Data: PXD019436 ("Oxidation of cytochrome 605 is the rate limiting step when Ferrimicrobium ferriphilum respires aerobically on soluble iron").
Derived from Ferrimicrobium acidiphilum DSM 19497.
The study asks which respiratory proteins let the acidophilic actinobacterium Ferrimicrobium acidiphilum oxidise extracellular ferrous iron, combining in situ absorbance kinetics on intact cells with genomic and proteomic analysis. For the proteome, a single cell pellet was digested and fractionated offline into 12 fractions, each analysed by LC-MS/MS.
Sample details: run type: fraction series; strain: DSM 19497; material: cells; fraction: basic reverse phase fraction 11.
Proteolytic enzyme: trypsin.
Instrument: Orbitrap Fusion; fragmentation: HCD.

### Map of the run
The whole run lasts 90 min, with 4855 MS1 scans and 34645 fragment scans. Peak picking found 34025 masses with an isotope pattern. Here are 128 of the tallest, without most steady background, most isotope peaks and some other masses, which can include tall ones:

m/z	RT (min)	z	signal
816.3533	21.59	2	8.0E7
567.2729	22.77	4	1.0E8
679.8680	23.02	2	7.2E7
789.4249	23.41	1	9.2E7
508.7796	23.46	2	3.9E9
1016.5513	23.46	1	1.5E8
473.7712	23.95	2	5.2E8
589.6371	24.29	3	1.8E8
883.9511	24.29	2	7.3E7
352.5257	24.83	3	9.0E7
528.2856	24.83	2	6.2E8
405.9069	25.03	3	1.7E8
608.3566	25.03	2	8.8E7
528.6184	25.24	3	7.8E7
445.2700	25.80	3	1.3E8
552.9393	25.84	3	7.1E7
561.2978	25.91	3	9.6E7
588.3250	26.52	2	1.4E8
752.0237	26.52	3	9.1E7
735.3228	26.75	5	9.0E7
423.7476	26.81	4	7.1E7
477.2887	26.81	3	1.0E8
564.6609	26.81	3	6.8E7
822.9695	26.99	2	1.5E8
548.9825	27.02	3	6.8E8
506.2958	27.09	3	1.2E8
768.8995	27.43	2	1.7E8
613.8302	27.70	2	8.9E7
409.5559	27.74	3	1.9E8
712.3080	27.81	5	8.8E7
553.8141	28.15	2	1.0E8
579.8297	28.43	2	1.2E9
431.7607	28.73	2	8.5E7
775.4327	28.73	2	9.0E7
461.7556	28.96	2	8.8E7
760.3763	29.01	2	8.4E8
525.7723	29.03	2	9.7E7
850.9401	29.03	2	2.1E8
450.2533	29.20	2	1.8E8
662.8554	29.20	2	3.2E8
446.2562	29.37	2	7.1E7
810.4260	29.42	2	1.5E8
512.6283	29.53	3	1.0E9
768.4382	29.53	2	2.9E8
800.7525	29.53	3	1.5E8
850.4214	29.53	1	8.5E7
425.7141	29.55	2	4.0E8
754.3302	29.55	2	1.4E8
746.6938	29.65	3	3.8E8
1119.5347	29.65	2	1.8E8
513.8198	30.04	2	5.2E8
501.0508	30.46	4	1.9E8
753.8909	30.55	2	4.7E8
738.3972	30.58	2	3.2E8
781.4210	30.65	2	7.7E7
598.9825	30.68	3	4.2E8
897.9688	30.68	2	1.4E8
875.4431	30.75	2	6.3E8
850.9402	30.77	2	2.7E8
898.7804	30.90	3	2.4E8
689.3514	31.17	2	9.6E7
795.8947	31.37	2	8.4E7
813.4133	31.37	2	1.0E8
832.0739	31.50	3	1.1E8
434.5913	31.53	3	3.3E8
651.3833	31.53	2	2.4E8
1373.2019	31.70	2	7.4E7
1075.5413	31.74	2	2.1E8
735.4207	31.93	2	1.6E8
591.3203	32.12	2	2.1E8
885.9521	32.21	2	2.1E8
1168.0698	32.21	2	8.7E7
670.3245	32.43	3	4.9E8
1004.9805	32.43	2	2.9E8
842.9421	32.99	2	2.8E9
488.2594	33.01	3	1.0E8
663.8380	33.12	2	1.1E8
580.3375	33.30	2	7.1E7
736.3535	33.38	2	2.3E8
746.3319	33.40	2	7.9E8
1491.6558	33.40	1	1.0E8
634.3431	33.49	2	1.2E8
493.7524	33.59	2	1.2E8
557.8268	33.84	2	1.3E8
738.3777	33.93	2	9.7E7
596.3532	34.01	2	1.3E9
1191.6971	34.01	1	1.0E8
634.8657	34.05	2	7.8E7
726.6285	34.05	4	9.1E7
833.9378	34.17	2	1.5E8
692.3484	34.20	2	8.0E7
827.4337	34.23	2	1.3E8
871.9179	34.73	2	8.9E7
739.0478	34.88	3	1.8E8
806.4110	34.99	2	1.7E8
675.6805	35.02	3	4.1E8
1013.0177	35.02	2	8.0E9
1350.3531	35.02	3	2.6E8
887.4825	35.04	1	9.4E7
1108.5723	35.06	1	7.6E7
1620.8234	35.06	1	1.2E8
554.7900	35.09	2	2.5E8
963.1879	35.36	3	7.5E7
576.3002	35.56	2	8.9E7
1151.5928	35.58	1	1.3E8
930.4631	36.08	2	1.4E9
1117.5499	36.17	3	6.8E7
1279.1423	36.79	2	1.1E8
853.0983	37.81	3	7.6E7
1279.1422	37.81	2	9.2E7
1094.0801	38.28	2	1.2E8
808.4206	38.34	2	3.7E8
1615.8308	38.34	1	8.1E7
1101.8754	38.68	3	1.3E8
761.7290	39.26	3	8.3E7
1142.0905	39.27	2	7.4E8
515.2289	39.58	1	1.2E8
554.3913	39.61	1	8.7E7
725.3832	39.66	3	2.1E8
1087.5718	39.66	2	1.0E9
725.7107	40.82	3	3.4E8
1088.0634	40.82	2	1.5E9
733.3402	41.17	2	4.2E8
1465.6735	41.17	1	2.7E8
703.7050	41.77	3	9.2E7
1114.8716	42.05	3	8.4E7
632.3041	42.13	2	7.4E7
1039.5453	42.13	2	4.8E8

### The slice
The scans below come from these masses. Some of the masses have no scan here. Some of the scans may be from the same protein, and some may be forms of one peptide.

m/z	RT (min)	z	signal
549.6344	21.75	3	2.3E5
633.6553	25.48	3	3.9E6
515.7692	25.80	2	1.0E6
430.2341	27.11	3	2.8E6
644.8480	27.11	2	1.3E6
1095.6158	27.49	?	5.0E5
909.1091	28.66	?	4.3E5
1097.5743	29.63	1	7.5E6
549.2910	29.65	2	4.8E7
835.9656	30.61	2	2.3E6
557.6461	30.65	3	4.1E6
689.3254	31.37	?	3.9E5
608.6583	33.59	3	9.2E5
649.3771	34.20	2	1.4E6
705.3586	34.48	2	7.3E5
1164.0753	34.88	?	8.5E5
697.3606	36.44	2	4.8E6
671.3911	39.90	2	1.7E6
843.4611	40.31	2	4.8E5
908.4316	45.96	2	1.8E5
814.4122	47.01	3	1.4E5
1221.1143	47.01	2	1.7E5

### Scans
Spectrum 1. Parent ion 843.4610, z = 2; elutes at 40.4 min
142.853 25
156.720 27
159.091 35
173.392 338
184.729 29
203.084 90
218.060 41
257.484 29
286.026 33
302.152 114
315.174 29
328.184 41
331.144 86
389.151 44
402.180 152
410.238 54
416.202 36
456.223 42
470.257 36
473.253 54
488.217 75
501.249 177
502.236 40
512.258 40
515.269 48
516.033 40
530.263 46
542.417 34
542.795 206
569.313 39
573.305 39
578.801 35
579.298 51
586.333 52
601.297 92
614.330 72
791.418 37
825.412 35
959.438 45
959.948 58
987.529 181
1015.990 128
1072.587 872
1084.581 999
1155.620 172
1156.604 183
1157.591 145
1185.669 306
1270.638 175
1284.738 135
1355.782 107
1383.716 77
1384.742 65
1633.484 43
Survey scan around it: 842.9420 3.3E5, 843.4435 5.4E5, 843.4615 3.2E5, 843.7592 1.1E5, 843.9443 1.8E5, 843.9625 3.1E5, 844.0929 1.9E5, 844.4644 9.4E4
Ranked matches: {"GC[Carbamidomethyl]LAVIPALESVDTLK": 0.90}
What each peak is:
m/z 218.060: b2
m/z 331.144: b3
m/z 402.180: b4
m/z 473.253: a5
m/z 501.249: b5
m/z 614.330: b6
m/z 791.418: y7
m/z 1072.587: y10
m/z 1185.669: y11
m/z 1284.738: y12
m/z 1355.782: y13
Probable co-eluting peptide: MAVLDAPPGMSVQQIK, 2+, precursor 842.94. Ions: b2 203.084, b3 302.152, b5 530.263, b6 601.297, y9 987.529, y10 1084.581, y11 1155.620, y12 1270.638

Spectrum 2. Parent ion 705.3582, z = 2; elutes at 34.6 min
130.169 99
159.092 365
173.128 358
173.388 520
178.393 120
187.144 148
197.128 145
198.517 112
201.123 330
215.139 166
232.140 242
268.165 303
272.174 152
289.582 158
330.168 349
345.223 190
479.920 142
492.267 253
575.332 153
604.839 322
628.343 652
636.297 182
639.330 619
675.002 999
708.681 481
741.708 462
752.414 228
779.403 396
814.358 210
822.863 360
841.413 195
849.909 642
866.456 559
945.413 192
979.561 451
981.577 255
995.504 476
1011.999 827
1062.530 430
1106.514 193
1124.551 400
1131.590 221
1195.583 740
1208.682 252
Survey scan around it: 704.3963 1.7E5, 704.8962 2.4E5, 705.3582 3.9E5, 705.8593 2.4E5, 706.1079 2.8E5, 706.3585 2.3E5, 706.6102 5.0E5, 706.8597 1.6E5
Ranked matches: {"LTAEENLFM[Oxidation]IGR": 0.99}
What each peak is:
m/z 187.144: a2
m/z 197.128: b2-H2O
m/z 215.139: b2
m/z 232.140: y2
m/z 268.165: b3-H2O
m/z 345.223: y3
m/z 492.267: y4
m/z 575.332: y5-CH4SO
m/z 639.330: y5
m/z 752.414: y6
m/z 866.456: y7
m/z 995.504: y8
m/z 1106.514: y9-H2O
m/z 1124.551: y9
m/z 1195.583: y10

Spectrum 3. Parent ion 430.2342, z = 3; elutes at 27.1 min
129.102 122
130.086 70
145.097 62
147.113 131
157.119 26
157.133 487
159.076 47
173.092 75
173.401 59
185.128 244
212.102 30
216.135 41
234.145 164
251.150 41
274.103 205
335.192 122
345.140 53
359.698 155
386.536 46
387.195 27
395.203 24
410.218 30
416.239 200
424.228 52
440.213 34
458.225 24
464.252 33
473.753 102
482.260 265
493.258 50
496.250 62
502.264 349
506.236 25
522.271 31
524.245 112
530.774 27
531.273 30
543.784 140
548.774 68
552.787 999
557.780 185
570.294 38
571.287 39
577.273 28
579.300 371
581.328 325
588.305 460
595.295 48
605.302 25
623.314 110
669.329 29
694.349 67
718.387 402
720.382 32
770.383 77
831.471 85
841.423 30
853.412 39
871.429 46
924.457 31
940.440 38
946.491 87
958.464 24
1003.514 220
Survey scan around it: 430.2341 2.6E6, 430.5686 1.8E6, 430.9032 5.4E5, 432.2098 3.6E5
Ranked matches: {"LATGDLHVFTSK": 0.99}
What each peak is:
m/z 129.102: y1-H2O
m/z 130.086: y1-NH3
m/z 145.097: internal-AT-CO
m/z 147.113: y1
m/z 157.133: a2
m/z 159.076: internal-TG
m/z 173.092: internal-AT
m/z 185.128: b2
m/z 216.135: y2-H2O
m/z 234.145: y2
m/z 251.150: internal-LH
m/z 274.103: internal-TGD
m/z 335.192: y3
m/z 345.140: internal-ATGD
m/z 359.698: y6 2+
m/z 416.239: y7 2+
m/z 424.228: p-H2O 3+
m/z 440.213: b5-H2O
m/z 458.225: b5
m/z 464.252: y4-H2O
m/z 473.753: y8 2+
m/z 482.260: y4
m/z 493.258: y9-H2O 2+
m/z 502.264: y9 2+
m/z 543.784: y10-H2O 2+
m/z 552.787: y10 2+
m/z 579.300: y11-H2O 2+
m/z 581.328: y5
m/z 588.305: y11 2+
m/z 718.387: y6
m/z 831.471: y7
m/z 946.491: y8
m/z 1003.514: y9

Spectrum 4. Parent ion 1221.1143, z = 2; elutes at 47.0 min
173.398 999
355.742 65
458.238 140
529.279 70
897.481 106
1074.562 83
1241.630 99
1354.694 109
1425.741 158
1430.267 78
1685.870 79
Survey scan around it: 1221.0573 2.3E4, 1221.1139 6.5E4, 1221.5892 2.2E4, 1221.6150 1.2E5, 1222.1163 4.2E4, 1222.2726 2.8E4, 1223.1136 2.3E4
Ranked matches: {"EPSLDDVFLALTDQPATVAPGER": 0.90}
What each peak is:
m/z 458.238: y4
m/z 529.279: y5
m/z 897.481: y9
m/z 1241.630: y12
m/z 1354.694: y13
m/z 1425.741: y14
m/z 1685.870: y16

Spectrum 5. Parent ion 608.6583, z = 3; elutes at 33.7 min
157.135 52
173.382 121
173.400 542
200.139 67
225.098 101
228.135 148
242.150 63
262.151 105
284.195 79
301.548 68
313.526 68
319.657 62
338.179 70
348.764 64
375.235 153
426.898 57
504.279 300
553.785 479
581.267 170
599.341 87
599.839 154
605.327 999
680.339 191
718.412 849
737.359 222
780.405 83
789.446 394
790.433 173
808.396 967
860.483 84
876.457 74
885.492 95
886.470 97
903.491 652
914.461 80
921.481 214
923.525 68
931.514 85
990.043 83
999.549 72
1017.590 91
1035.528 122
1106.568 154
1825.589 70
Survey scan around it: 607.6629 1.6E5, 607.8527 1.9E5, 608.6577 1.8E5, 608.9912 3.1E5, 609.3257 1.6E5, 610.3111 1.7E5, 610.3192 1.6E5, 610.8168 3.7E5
Ranked matches: {"SHLENVGALNALTQ[Deamidated]LSR": 0.99}
What each peak is:
m/z 200.139: internal-LN-CO
m/z 225.098: b2
m/z 228.135: internal-LN
m/z 242.150: internal-GAL
m/z 262.151: y2
m/z 338.179: b3
m/z 375.235: y3
m/z 504.279: y4
m/z 553.785: b11 2+
m/z 581.267: b5
m/z 605.327: y5
m/z 680.339: b6
m/z 718.412: y6
m/z 737.359: b7
m/z 780.405: a8
m/z 789.446: y7
m/z 808.396: b8
m/z 886.470: y8-NH3
m/z 903.491: y8
m/z 921.481: b9
m/z 999.549: y9-NH3
m/z 1035.528: b10
m/z 1106.568: b11

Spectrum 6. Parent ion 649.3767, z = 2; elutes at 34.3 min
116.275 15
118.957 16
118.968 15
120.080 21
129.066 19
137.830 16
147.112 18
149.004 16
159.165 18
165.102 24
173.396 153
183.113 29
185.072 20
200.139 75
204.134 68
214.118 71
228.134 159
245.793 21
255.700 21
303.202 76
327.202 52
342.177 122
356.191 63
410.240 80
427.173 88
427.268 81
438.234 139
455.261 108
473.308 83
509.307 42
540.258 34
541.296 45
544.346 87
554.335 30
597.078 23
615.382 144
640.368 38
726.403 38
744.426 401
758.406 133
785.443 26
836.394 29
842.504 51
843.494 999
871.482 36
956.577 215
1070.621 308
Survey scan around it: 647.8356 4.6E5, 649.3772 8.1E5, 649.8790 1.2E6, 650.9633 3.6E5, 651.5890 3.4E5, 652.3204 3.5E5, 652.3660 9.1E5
Ranked matches: {"GAVNIVQ[Deamidated]AAGLVGK": 0.99}
What each peak is:
m/z 129.066: b2
m/z 147.112: y1
m/z 200.139: a3
m/z 204.134: y2
m/z 214.118: internal-VN
m/z 228.134: b3
m/z 303.202: y3
m/z 327.202: internal-VNI
m/z 342.177: b4
m/z 427.268: a5
m/z 438.234: b5-NH3
m/z 455.261: b5
m/z 473.308: y5
m/z 544.346: y6
m/z 554.335: b6
m/z 615.382: y7
m/z 640.368: p-H2O 2+
m/z 744.426: y8
m/z 843.494: y9
m/z 956.577: y10
m/z 1070.621: y11

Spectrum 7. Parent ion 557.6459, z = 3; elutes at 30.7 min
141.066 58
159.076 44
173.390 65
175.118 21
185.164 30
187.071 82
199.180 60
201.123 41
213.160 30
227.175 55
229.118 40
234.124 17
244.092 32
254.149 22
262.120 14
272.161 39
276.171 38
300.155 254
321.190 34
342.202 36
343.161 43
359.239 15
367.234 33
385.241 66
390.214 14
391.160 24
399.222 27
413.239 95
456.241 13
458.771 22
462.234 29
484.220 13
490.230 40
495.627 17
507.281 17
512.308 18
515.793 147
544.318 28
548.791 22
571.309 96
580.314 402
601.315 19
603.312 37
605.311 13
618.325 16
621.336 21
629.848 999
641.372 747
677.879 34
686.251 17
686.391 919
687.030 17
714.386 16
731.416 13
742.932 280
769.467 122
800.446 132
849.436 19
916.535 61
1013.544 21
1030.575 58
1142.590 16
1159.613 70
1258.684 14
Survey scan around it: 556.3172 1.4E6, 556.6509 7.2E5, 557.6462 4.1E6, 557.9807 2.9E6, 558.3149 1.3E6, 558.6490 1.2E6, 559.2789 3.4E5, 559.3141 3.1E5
Ranked matches: {"ADILVENFKPGQIAR": 0.99}
What each peak is:
m/z 159.076: a2
m/z 175.118: y1
m/z 185.164: internal-LV-CO
m/z 187.071: b2
m/z 199.180: internal-IL-CO
m/z 201.123: internal-DI-CO
m/z 213.160: internal-LV
m/z 227.175: internal-IL
m/z 229.118: internal-DI
m/z 234.124: internal-NF-CO
m/z 244.092: internal-EN
m/z 262.120: internal-NF
m/z 272.161: a3
m/z 276.171: internal-FK
m/z 300.155: b3
m/z 321.190: y6 2+
m/z 342.202: internal-DIL
m/z 343.161: internal-VEN
m/z 359.239: y3
m/z 385.241: y7 2+
m/z 390.214: internal-NFK
m/z 391.160: internal-ENF
m/z 413.239: b4
m/z 456.241: internal-LVEN
m/z 458.771: y8 2+
m/z 490.230: internal-VENF
m/z 495.627: y13 3+
m/z 507.281: y9-NH3 2+
m/z 512.308: b5
m/z 515.793: y9 2+
m/z 544.318: y5
m/z 571.309: y10-H2O 2+
m/z 580.314: y10 2+
m/z 621.336: y11-NH3 2+
m/z 629.848: y11 2+
m/z 641.372: y6
m/z 677.879: y12-NH3 2+
m/z 686.391: y12 2+
m/z 742.932: y13 2+
m/z 769.467: y7
m/z 800.446: y14 2+
m/z 916.535: y8
m/z 1142.590: y10-NH3
m/z 1159.613: y10
m/z 1258.684: y11

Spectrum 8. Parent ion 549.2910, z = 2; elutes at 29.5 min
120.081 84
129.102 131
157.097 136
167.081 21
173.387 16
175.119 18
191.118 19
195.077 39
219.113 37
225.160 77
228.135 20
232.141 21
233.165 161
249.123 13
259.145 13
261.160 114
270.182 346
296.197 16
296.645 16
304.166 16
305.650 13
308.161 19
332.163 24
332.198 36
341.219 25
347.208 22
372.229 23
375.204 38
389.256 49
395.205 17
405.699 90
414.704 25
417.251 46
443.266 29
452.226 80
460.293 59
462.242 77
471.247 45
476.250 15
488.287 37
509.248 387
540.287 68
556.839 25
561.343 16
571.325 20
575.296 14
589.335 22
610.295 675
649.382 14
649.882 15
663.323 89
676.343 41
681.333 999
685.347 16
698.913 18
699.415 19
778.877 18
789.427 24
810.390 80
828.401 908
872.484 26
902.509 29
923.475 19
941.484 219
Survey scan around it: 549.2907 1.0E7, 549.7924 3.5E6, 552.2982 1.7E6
Ranked matches: {"GVLFATGGYGR": 0.99}
What each peak is:
m/z 120.081: imm(F)
m/z 129.102: a2
m/z 157.097: b2
m/z 175.119: y1
m/z 191.118: internal-FA-CO
m/z 219.113: internal-FA
m/z 232.141: y2
m/z 233.165: internal-LF-CO
m/z 261.160: internal-LF
m/z 270.182: b3
m/z 296.645: y6-H2O 2+
m/z 305.650: y6 2+
m/z 332.163: y7-H2O 2+
m/z 332.198: internal-LFA
m/z 389.256: a4
m/z 395.205: y3
m/z 405.699: y8-H2O 2+
m/z 414.704: y8 2+
m/z 417.251: b4
m/z 452.226: y4
m/z 460.293: a5
m/z 462.242: y9-H2O 2+
m/z 471.247: y9 2+
m/z 488.287: b5
m/z 509.248: y5
m/z 540.287: p-H2O 2+
m/z 561.343: a6
m/z 571.325: b6-H2O
m/z 589.335: b6
m/z 610.295: y6
m/z 663.323: y7-H2O
m/z 681.333: y7
m/z 810.390: y8-H2O
m/z 828.401: y8
m/z 941.484: y9

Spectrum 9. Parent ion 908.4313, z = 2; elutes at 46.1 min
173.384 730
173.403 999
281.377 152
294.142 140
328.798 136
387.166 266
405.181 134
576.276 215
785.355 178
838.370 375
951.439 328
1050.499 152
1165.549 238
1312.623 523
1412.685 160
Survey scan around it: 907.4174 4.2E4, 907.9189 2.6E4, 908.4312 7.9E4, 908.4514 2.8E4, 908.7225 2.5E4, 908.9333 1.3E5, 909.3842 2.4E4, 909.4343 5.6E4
Ranked matches: {"EFQVFDVLFDGEGASR": 0.90}
What each peak is:
m/z 387.166: b3-H2O
m/z 405.181: b3
m/z 576.276: y6
m/z 838.370: y8
m/z 1165.549: y11
m/z 1312.623: y12

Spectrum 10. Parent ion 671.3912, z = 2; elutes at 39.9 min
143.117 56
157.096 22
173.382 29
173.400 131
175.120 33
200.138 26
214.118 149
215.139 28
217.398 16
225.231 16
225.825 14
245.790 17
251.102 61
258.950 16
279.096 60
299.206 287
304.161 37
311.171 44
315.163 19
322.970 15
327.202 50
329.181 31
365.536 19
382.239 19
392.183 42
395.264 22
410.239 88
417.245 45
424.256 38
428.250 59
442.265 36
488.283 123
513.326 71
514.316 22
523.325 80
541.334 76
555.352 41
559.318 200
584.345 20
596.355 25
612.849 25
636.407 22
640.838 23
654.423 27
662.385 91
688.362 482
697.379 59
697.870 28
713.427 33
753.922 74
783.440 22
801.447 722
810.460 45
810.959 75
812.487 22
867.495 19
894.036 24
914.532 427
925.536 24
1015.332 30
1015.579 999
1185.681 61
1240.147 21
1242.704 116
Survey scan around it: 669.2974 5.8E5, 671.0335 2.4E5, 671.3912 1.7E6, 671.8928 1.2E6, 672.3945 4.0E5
Ranked matches: {"VGGITLLEAAIER": 0.99}
What each peak is:
m/z 157.096: b2
m/z 175.120: y1
m/z 214.118: b3
m/z 215.139: internal-IT
m/z 299.206: a4
m/z 304.161: y2
m/z 327.202: b4
m/z 329.181: internal-GGIT
m/z 410.239: b5-H2O
m/z 417.245: y3
m/z 428.250: b5
m/z 488.283: y4
m/z 523.325: b6-H2O
m/z 541.334: b6
m/z 559.318: y5
m/z 584.345: y11-H2O 2+
m/z 612.849: y12-H2O 2+
m/z 636.407: b7-H2O
m/z 654.423: b7
m/z 662.385: p-H2O 2+
m/z 688.362: y6
m/z 783.440: y7-H2O
m/z 801.447: y7
m/z 914.532: y8
m/z 925.536: b10
m/z 1015.579: y9
m/z 1185.681: y11
m/z 1242.704: y12

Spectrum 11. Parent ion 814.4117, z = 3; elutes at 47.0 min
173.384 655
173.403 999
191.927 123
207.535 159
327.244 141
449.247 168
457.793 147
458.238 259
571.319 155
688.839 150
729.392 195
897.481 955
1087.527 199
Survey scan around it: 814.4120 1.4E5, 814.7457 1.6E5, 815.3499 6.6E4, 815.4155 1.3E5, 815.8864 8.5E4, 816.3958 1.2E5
Ranked matches: {"EPSLDDVFLALTDQPATVAPGER": 0.60}
What each peak is:
m/z 449.247: y9 2+
m/z 458.238: y4
m/z 729.392: y7
m/z 897.481: y9
m/z 1087.527: b10

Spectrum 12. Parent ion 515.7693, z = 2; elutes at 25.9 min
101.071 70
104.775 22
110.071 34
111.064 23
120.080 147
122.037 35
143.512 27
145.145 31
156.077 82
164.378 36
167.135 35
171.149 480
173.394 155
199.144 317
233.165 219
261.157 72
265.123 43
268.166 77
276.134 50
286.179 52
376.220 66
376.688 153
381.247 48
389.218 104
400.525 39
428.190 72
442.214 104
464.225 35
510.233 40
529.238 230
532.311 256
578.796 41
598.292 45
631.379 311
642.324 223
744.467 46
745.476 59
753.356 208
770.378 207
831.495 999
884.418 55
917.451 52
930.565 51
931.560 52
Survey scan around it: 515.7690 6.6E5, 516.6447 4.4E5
Ranked matches: {"IFQITSNAH": 0.99}
What each peak is:
m/z 101.071: imm(Q)
m/z 110.071: imm(H)
m/z 120.080: imm(F)
m/z 156.077: y1
m/z 233.165: a2
m/z 265.123: y5 2+
m/z 376.688: y7-H2O 2+
m/z 389.218: b3
m/z 428.190: y4
m/z 529.238: y5
m/z 642.324: y6
m/z 753.356: y7-NH3
m/z 770.378: y7
m/z 917.451: y8

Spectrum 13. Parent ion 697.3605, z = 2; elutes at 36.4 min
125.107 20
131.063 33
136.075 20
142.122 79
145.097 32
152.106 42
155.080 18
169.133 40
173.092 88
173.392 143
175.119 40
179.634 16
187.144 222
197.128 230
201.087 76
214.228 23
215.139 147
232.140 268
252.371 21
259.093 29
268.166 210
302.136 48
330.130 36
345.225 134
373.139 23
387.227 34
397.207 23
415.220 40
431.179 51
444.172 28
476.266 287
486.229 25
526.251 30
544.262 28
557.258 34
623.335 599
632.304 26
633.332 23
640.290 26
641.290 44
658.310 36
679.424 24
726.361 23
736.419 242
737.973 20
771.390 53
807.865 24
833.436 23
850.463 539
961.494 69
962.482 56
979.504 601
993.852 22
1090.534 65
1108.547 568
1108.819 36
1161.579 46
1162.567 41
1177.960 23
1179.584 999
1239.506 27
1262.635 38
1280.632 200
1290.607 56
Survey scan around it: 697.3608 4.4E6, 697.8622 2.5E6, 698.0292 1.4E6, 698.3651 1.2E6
Relative to scan 2, this peptide measures about 16.00 Da lighter. Shared peaks include that scan's b2, y2 and y3. Moved by the same mass: scan 2's y4 to 476.266, y5 to 623.335, y6 to 736.419, y7 to 850.463, y8 to 979.504.
Ranked matches: {"LTAEENLFMIGR": 0.99}
What each peak is:
m/z 145.097: internal-TA-CO
m/z 155.080: internal-TA-H2O
m/z 173.092: internal-TA
m/z 175.119: y1
m/z 187.144: a2
m/z 197.128: b2-H2O
m/z 201.087: internal-AE
m/z 215.139: b2
m/z 232.140: y2
m/z 259.093: internal-EE
m/z 268.166: b3-H2O
m/z 302.136: internal-TAE
m/z 330.130: internal-AEE
m/z 345.225: y3
m/z 387.227: a4
m/z 397.207: b4-H2O
m/z 415.220: b4
m/z 431.179: internal-TAEE
m/z 444.172: internal-AEEN
m/z 476.266: y4
m/z 526.251: b5-H2O
m/z 544.262: b5
m/z 623.335: y5
m/z 632.304: y11-NH3 2+
m/z 640.290: b6-H2O
m/z 658.310: b6
m/z 736.419: y6
m/z 771.390: b7
m/z 833.436: y7-NH3
m/z 850.463: y7
m/z 961.494: y8-H2O
m/z 962.482: y8-NH3
m/z 979.504: y8
m/z 1090.534: y9-H2O
m/z 1108.547: y9
m/z 1161.579: y10-H2O
m/z 1179.584: y10
m/z 1280.632: y11

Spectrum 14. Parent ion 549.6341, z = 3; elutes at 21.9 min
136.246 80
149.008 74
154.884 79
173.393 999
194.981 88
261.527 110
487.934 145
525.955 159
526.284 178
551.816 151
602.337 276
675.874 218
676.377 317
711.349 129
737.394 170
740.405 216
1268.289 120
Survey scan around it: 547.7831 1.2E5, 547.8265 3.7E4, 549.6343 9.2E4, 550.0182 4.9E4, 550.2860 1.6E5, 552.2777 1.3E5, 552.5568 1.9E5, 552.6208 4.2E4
Ranked matches: {"APQFTGGGIVHGPRPR": 0.60}
What each peak is:
m/z 525.955: y15 3+
m/z 551.816: y11 2+
m/z 602.337: y12 2+
m/z 675.874: y13 2+
m/z 676.377: y13 2+ 13C

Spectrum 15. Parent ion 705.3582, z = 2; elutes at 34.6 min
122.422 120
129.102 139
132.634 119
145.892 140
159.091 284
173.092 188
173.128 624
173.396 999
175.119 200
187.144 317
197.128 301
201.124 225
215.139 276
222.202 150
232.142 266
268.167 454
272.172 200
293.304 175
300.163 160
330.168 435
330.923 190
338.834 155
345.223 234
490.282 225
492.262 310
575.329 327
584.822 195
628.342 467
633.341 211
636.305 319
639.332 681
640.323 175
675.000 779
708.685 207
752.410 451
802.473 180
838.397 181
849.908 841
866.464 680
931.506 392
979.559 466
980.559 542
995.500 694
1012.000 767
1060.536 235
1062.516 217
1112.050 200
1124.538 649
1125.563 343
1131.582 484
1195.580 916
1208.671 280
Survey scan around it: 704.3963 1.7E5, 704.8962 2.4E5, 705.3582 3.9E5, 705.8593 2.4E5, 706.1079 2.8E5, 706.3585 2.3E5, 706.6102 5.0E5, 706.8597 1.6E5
The same precursor as scan 2 and at about the same time. Recurring here: that scan's y3, y4, y5, y6, y7, y8, y9 and y10.
Ranked matches: {"LTAEENLFM[Oxidation]IGR": 0.99}
What each peak is:
m/z 175.119: y1
m/z 187.144: a2
m/z 197.128: b2-H2O
m/z 215.139: b2
m/z 232.142: y2
m/z 268.167: b3-H2O
m/z 345.223: y3
m/z 492.262: y4
m/z 575.329: y5-CH4SO
m/z 639.332: y5
m/z 752.410: y6
m/z 866.464: y7
m/z 931.506: y8-CH4SO
m/z 995.500: y8
m/z 1124.538: y9
m/z 1131.582: y10-CH4SO
m/z 1195.580: y10

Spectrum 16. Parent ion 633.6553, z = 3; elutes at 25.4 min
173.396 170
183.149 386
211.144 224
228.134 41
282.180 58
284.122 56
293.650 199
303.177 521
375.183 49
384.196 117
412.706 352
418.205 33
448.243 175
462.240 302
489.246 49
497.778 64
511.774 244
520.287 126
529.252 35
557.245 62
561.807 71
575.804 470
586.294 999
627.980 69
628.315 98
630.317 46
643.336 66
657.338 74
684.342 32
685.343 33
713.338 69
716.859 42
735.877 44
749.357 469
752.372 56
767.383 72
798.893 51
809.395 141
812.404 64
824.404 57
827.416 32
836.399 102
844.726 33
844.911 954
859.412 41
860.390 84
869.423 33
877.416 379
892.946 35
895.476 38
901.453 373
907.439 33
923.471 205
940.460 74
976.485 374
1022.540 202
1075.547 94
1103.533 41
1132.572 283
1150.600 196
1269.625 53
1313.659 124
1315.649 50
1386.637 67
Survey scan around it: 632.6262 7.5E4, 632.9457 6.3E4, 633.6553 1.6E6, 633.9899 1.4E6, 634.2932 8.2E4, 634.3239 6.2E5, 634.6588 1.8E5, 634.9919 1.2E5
Ranked matches: {"PLANAYHGVVQYPADQR": 0.99}
What each peak is:
m/z 183.149: a2
m/z 211.144: b2
m/z 228.134: internal-VQ
m/z 282.180: b3
m/z 284.122: internal-PAD
m/z 293.650: y5 2+
m/z 303.177: y2
m/z 375.183: y6 2+
m/z 384.196: b7 2+
m/z 412.706: b8 2+
m/z 418.205: y3
m/z 462.240: b9 2+
m/z 489.246: y4
m/z 511.774: b10 2+
m/z 575.804: b11 2+
m/z 586.294: y5
m/z 627.980: p-NH3 3+
m/z 628.315: p-NH3 3+ 13C
m/z 657.338: b12 2+
m/z 749.357: y6
m/z 752.372: y13 2+
m/z 767.383: b7
m/z 798.893: b15 2+
m/z 809.395: y14 2+
m/z 824.404: b8
m/z 836.399: y15-NH3 2+
m/z 844.911: y15 2+
m/z 859.412: y7-H2O
m/z 860.390: y7-NH3
m/z 877.416: y7
m/z 892.946: y16-NH3 2+
m/z 895.476: a9
m/z 901.453: y16 2+
m/z 923.471: b9
m/z 976.485: y8
m/z 1022.540: b10
m/z 1075.547: y9
m/z 1132.572: y10
m/z 1150.600: b11
m/z 1269.625: y11
m/z 1313.659: b12

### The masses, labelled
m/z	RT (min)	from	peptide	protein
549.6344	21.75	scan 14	APQFTGGGIVHGPRPR (uncertain)	rplD, if the peptide is right
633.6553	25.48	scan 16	PLANAYHGVVQYPADQR	mreC
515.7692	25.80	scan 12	IFQITSNAH	sdhA
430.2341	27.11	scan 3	LATGDLHVFTSK	sdhA
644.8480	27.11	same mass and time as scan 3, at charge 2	LATGDLHVFTSK	sdhA
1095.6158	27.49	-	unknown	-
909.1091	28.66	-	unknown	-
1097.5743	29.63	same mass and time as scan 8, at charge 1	GVLFATGGYGR	sdhA
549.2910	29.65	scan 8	GVLFATGGYGR	sdhA
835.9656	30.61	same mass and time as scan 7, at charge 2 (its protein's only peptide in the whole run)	ADILVENFKPGQIAR	bbsF3 (rests on one peptide)
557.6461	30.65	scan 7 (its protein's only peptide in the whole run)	ADILVENFKPGQIAR	bbsF3 (rests on one peptide)
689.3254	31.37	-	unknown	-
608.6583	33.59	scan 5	SHLENVGALNALTQ[Deamidated]LSR	mreC
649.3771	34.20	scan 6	GAVNIVQ[Deamidated]AAGLVGK	rplD
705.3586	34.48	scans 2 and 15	LTAEENLFM[Oxidation]IGR	drrA1
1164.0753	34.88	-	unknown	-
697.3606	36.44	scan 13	LTAEENLFMIGR	drrA1
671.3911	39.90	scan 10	VGGITLLEAAIER	ispDF
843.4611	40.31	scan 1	GC[Carbamidomethyl]LAVIPALESVDTLK	ispDF
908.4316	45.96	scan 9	EFQVFDVLFDGEGASR	sdhA
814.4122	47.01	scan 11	EPSLDDVFLALTDQPATVAPGER (uncertain)	drrA1, if the peptide is right
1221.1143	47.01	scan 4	EPSLDDVFLALTDQPATVAPGER	drrA1

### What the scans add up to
- Scans 1 and 10: 2 peptides of 2-C-methyl-D-erythritol 2,4-cyclodiphosphate synthase (ispDF, A0A0D8FUN2). These scans cover residues 25-37 and 114-129 of its 359 residues.
- Scans 2, 4, 13 and 15: 2 peptides of Daunorubicin/doxorubicin resistance ATP-binding protein DrrA (drrA1, A0A0D8FWB1). These scans cover residues 93-104 and 296-318 of its 318 residues. Scan 11 may belong here too.
- Scans 3, 8, 9 and 12: 4 peptides of Succinate dehydrogenase flavoprotein subunit (sdhA, A0A0D8FVX5). These scans cover residues 162-177 and 187-218 of its 583 residues.
- Scans 5 and 16: 2 peptides of Cell shape-determining protein MreC (mreC, A0A0D8FXX3). These scans cover residues 58-74 and 89-105 of its 277 residues.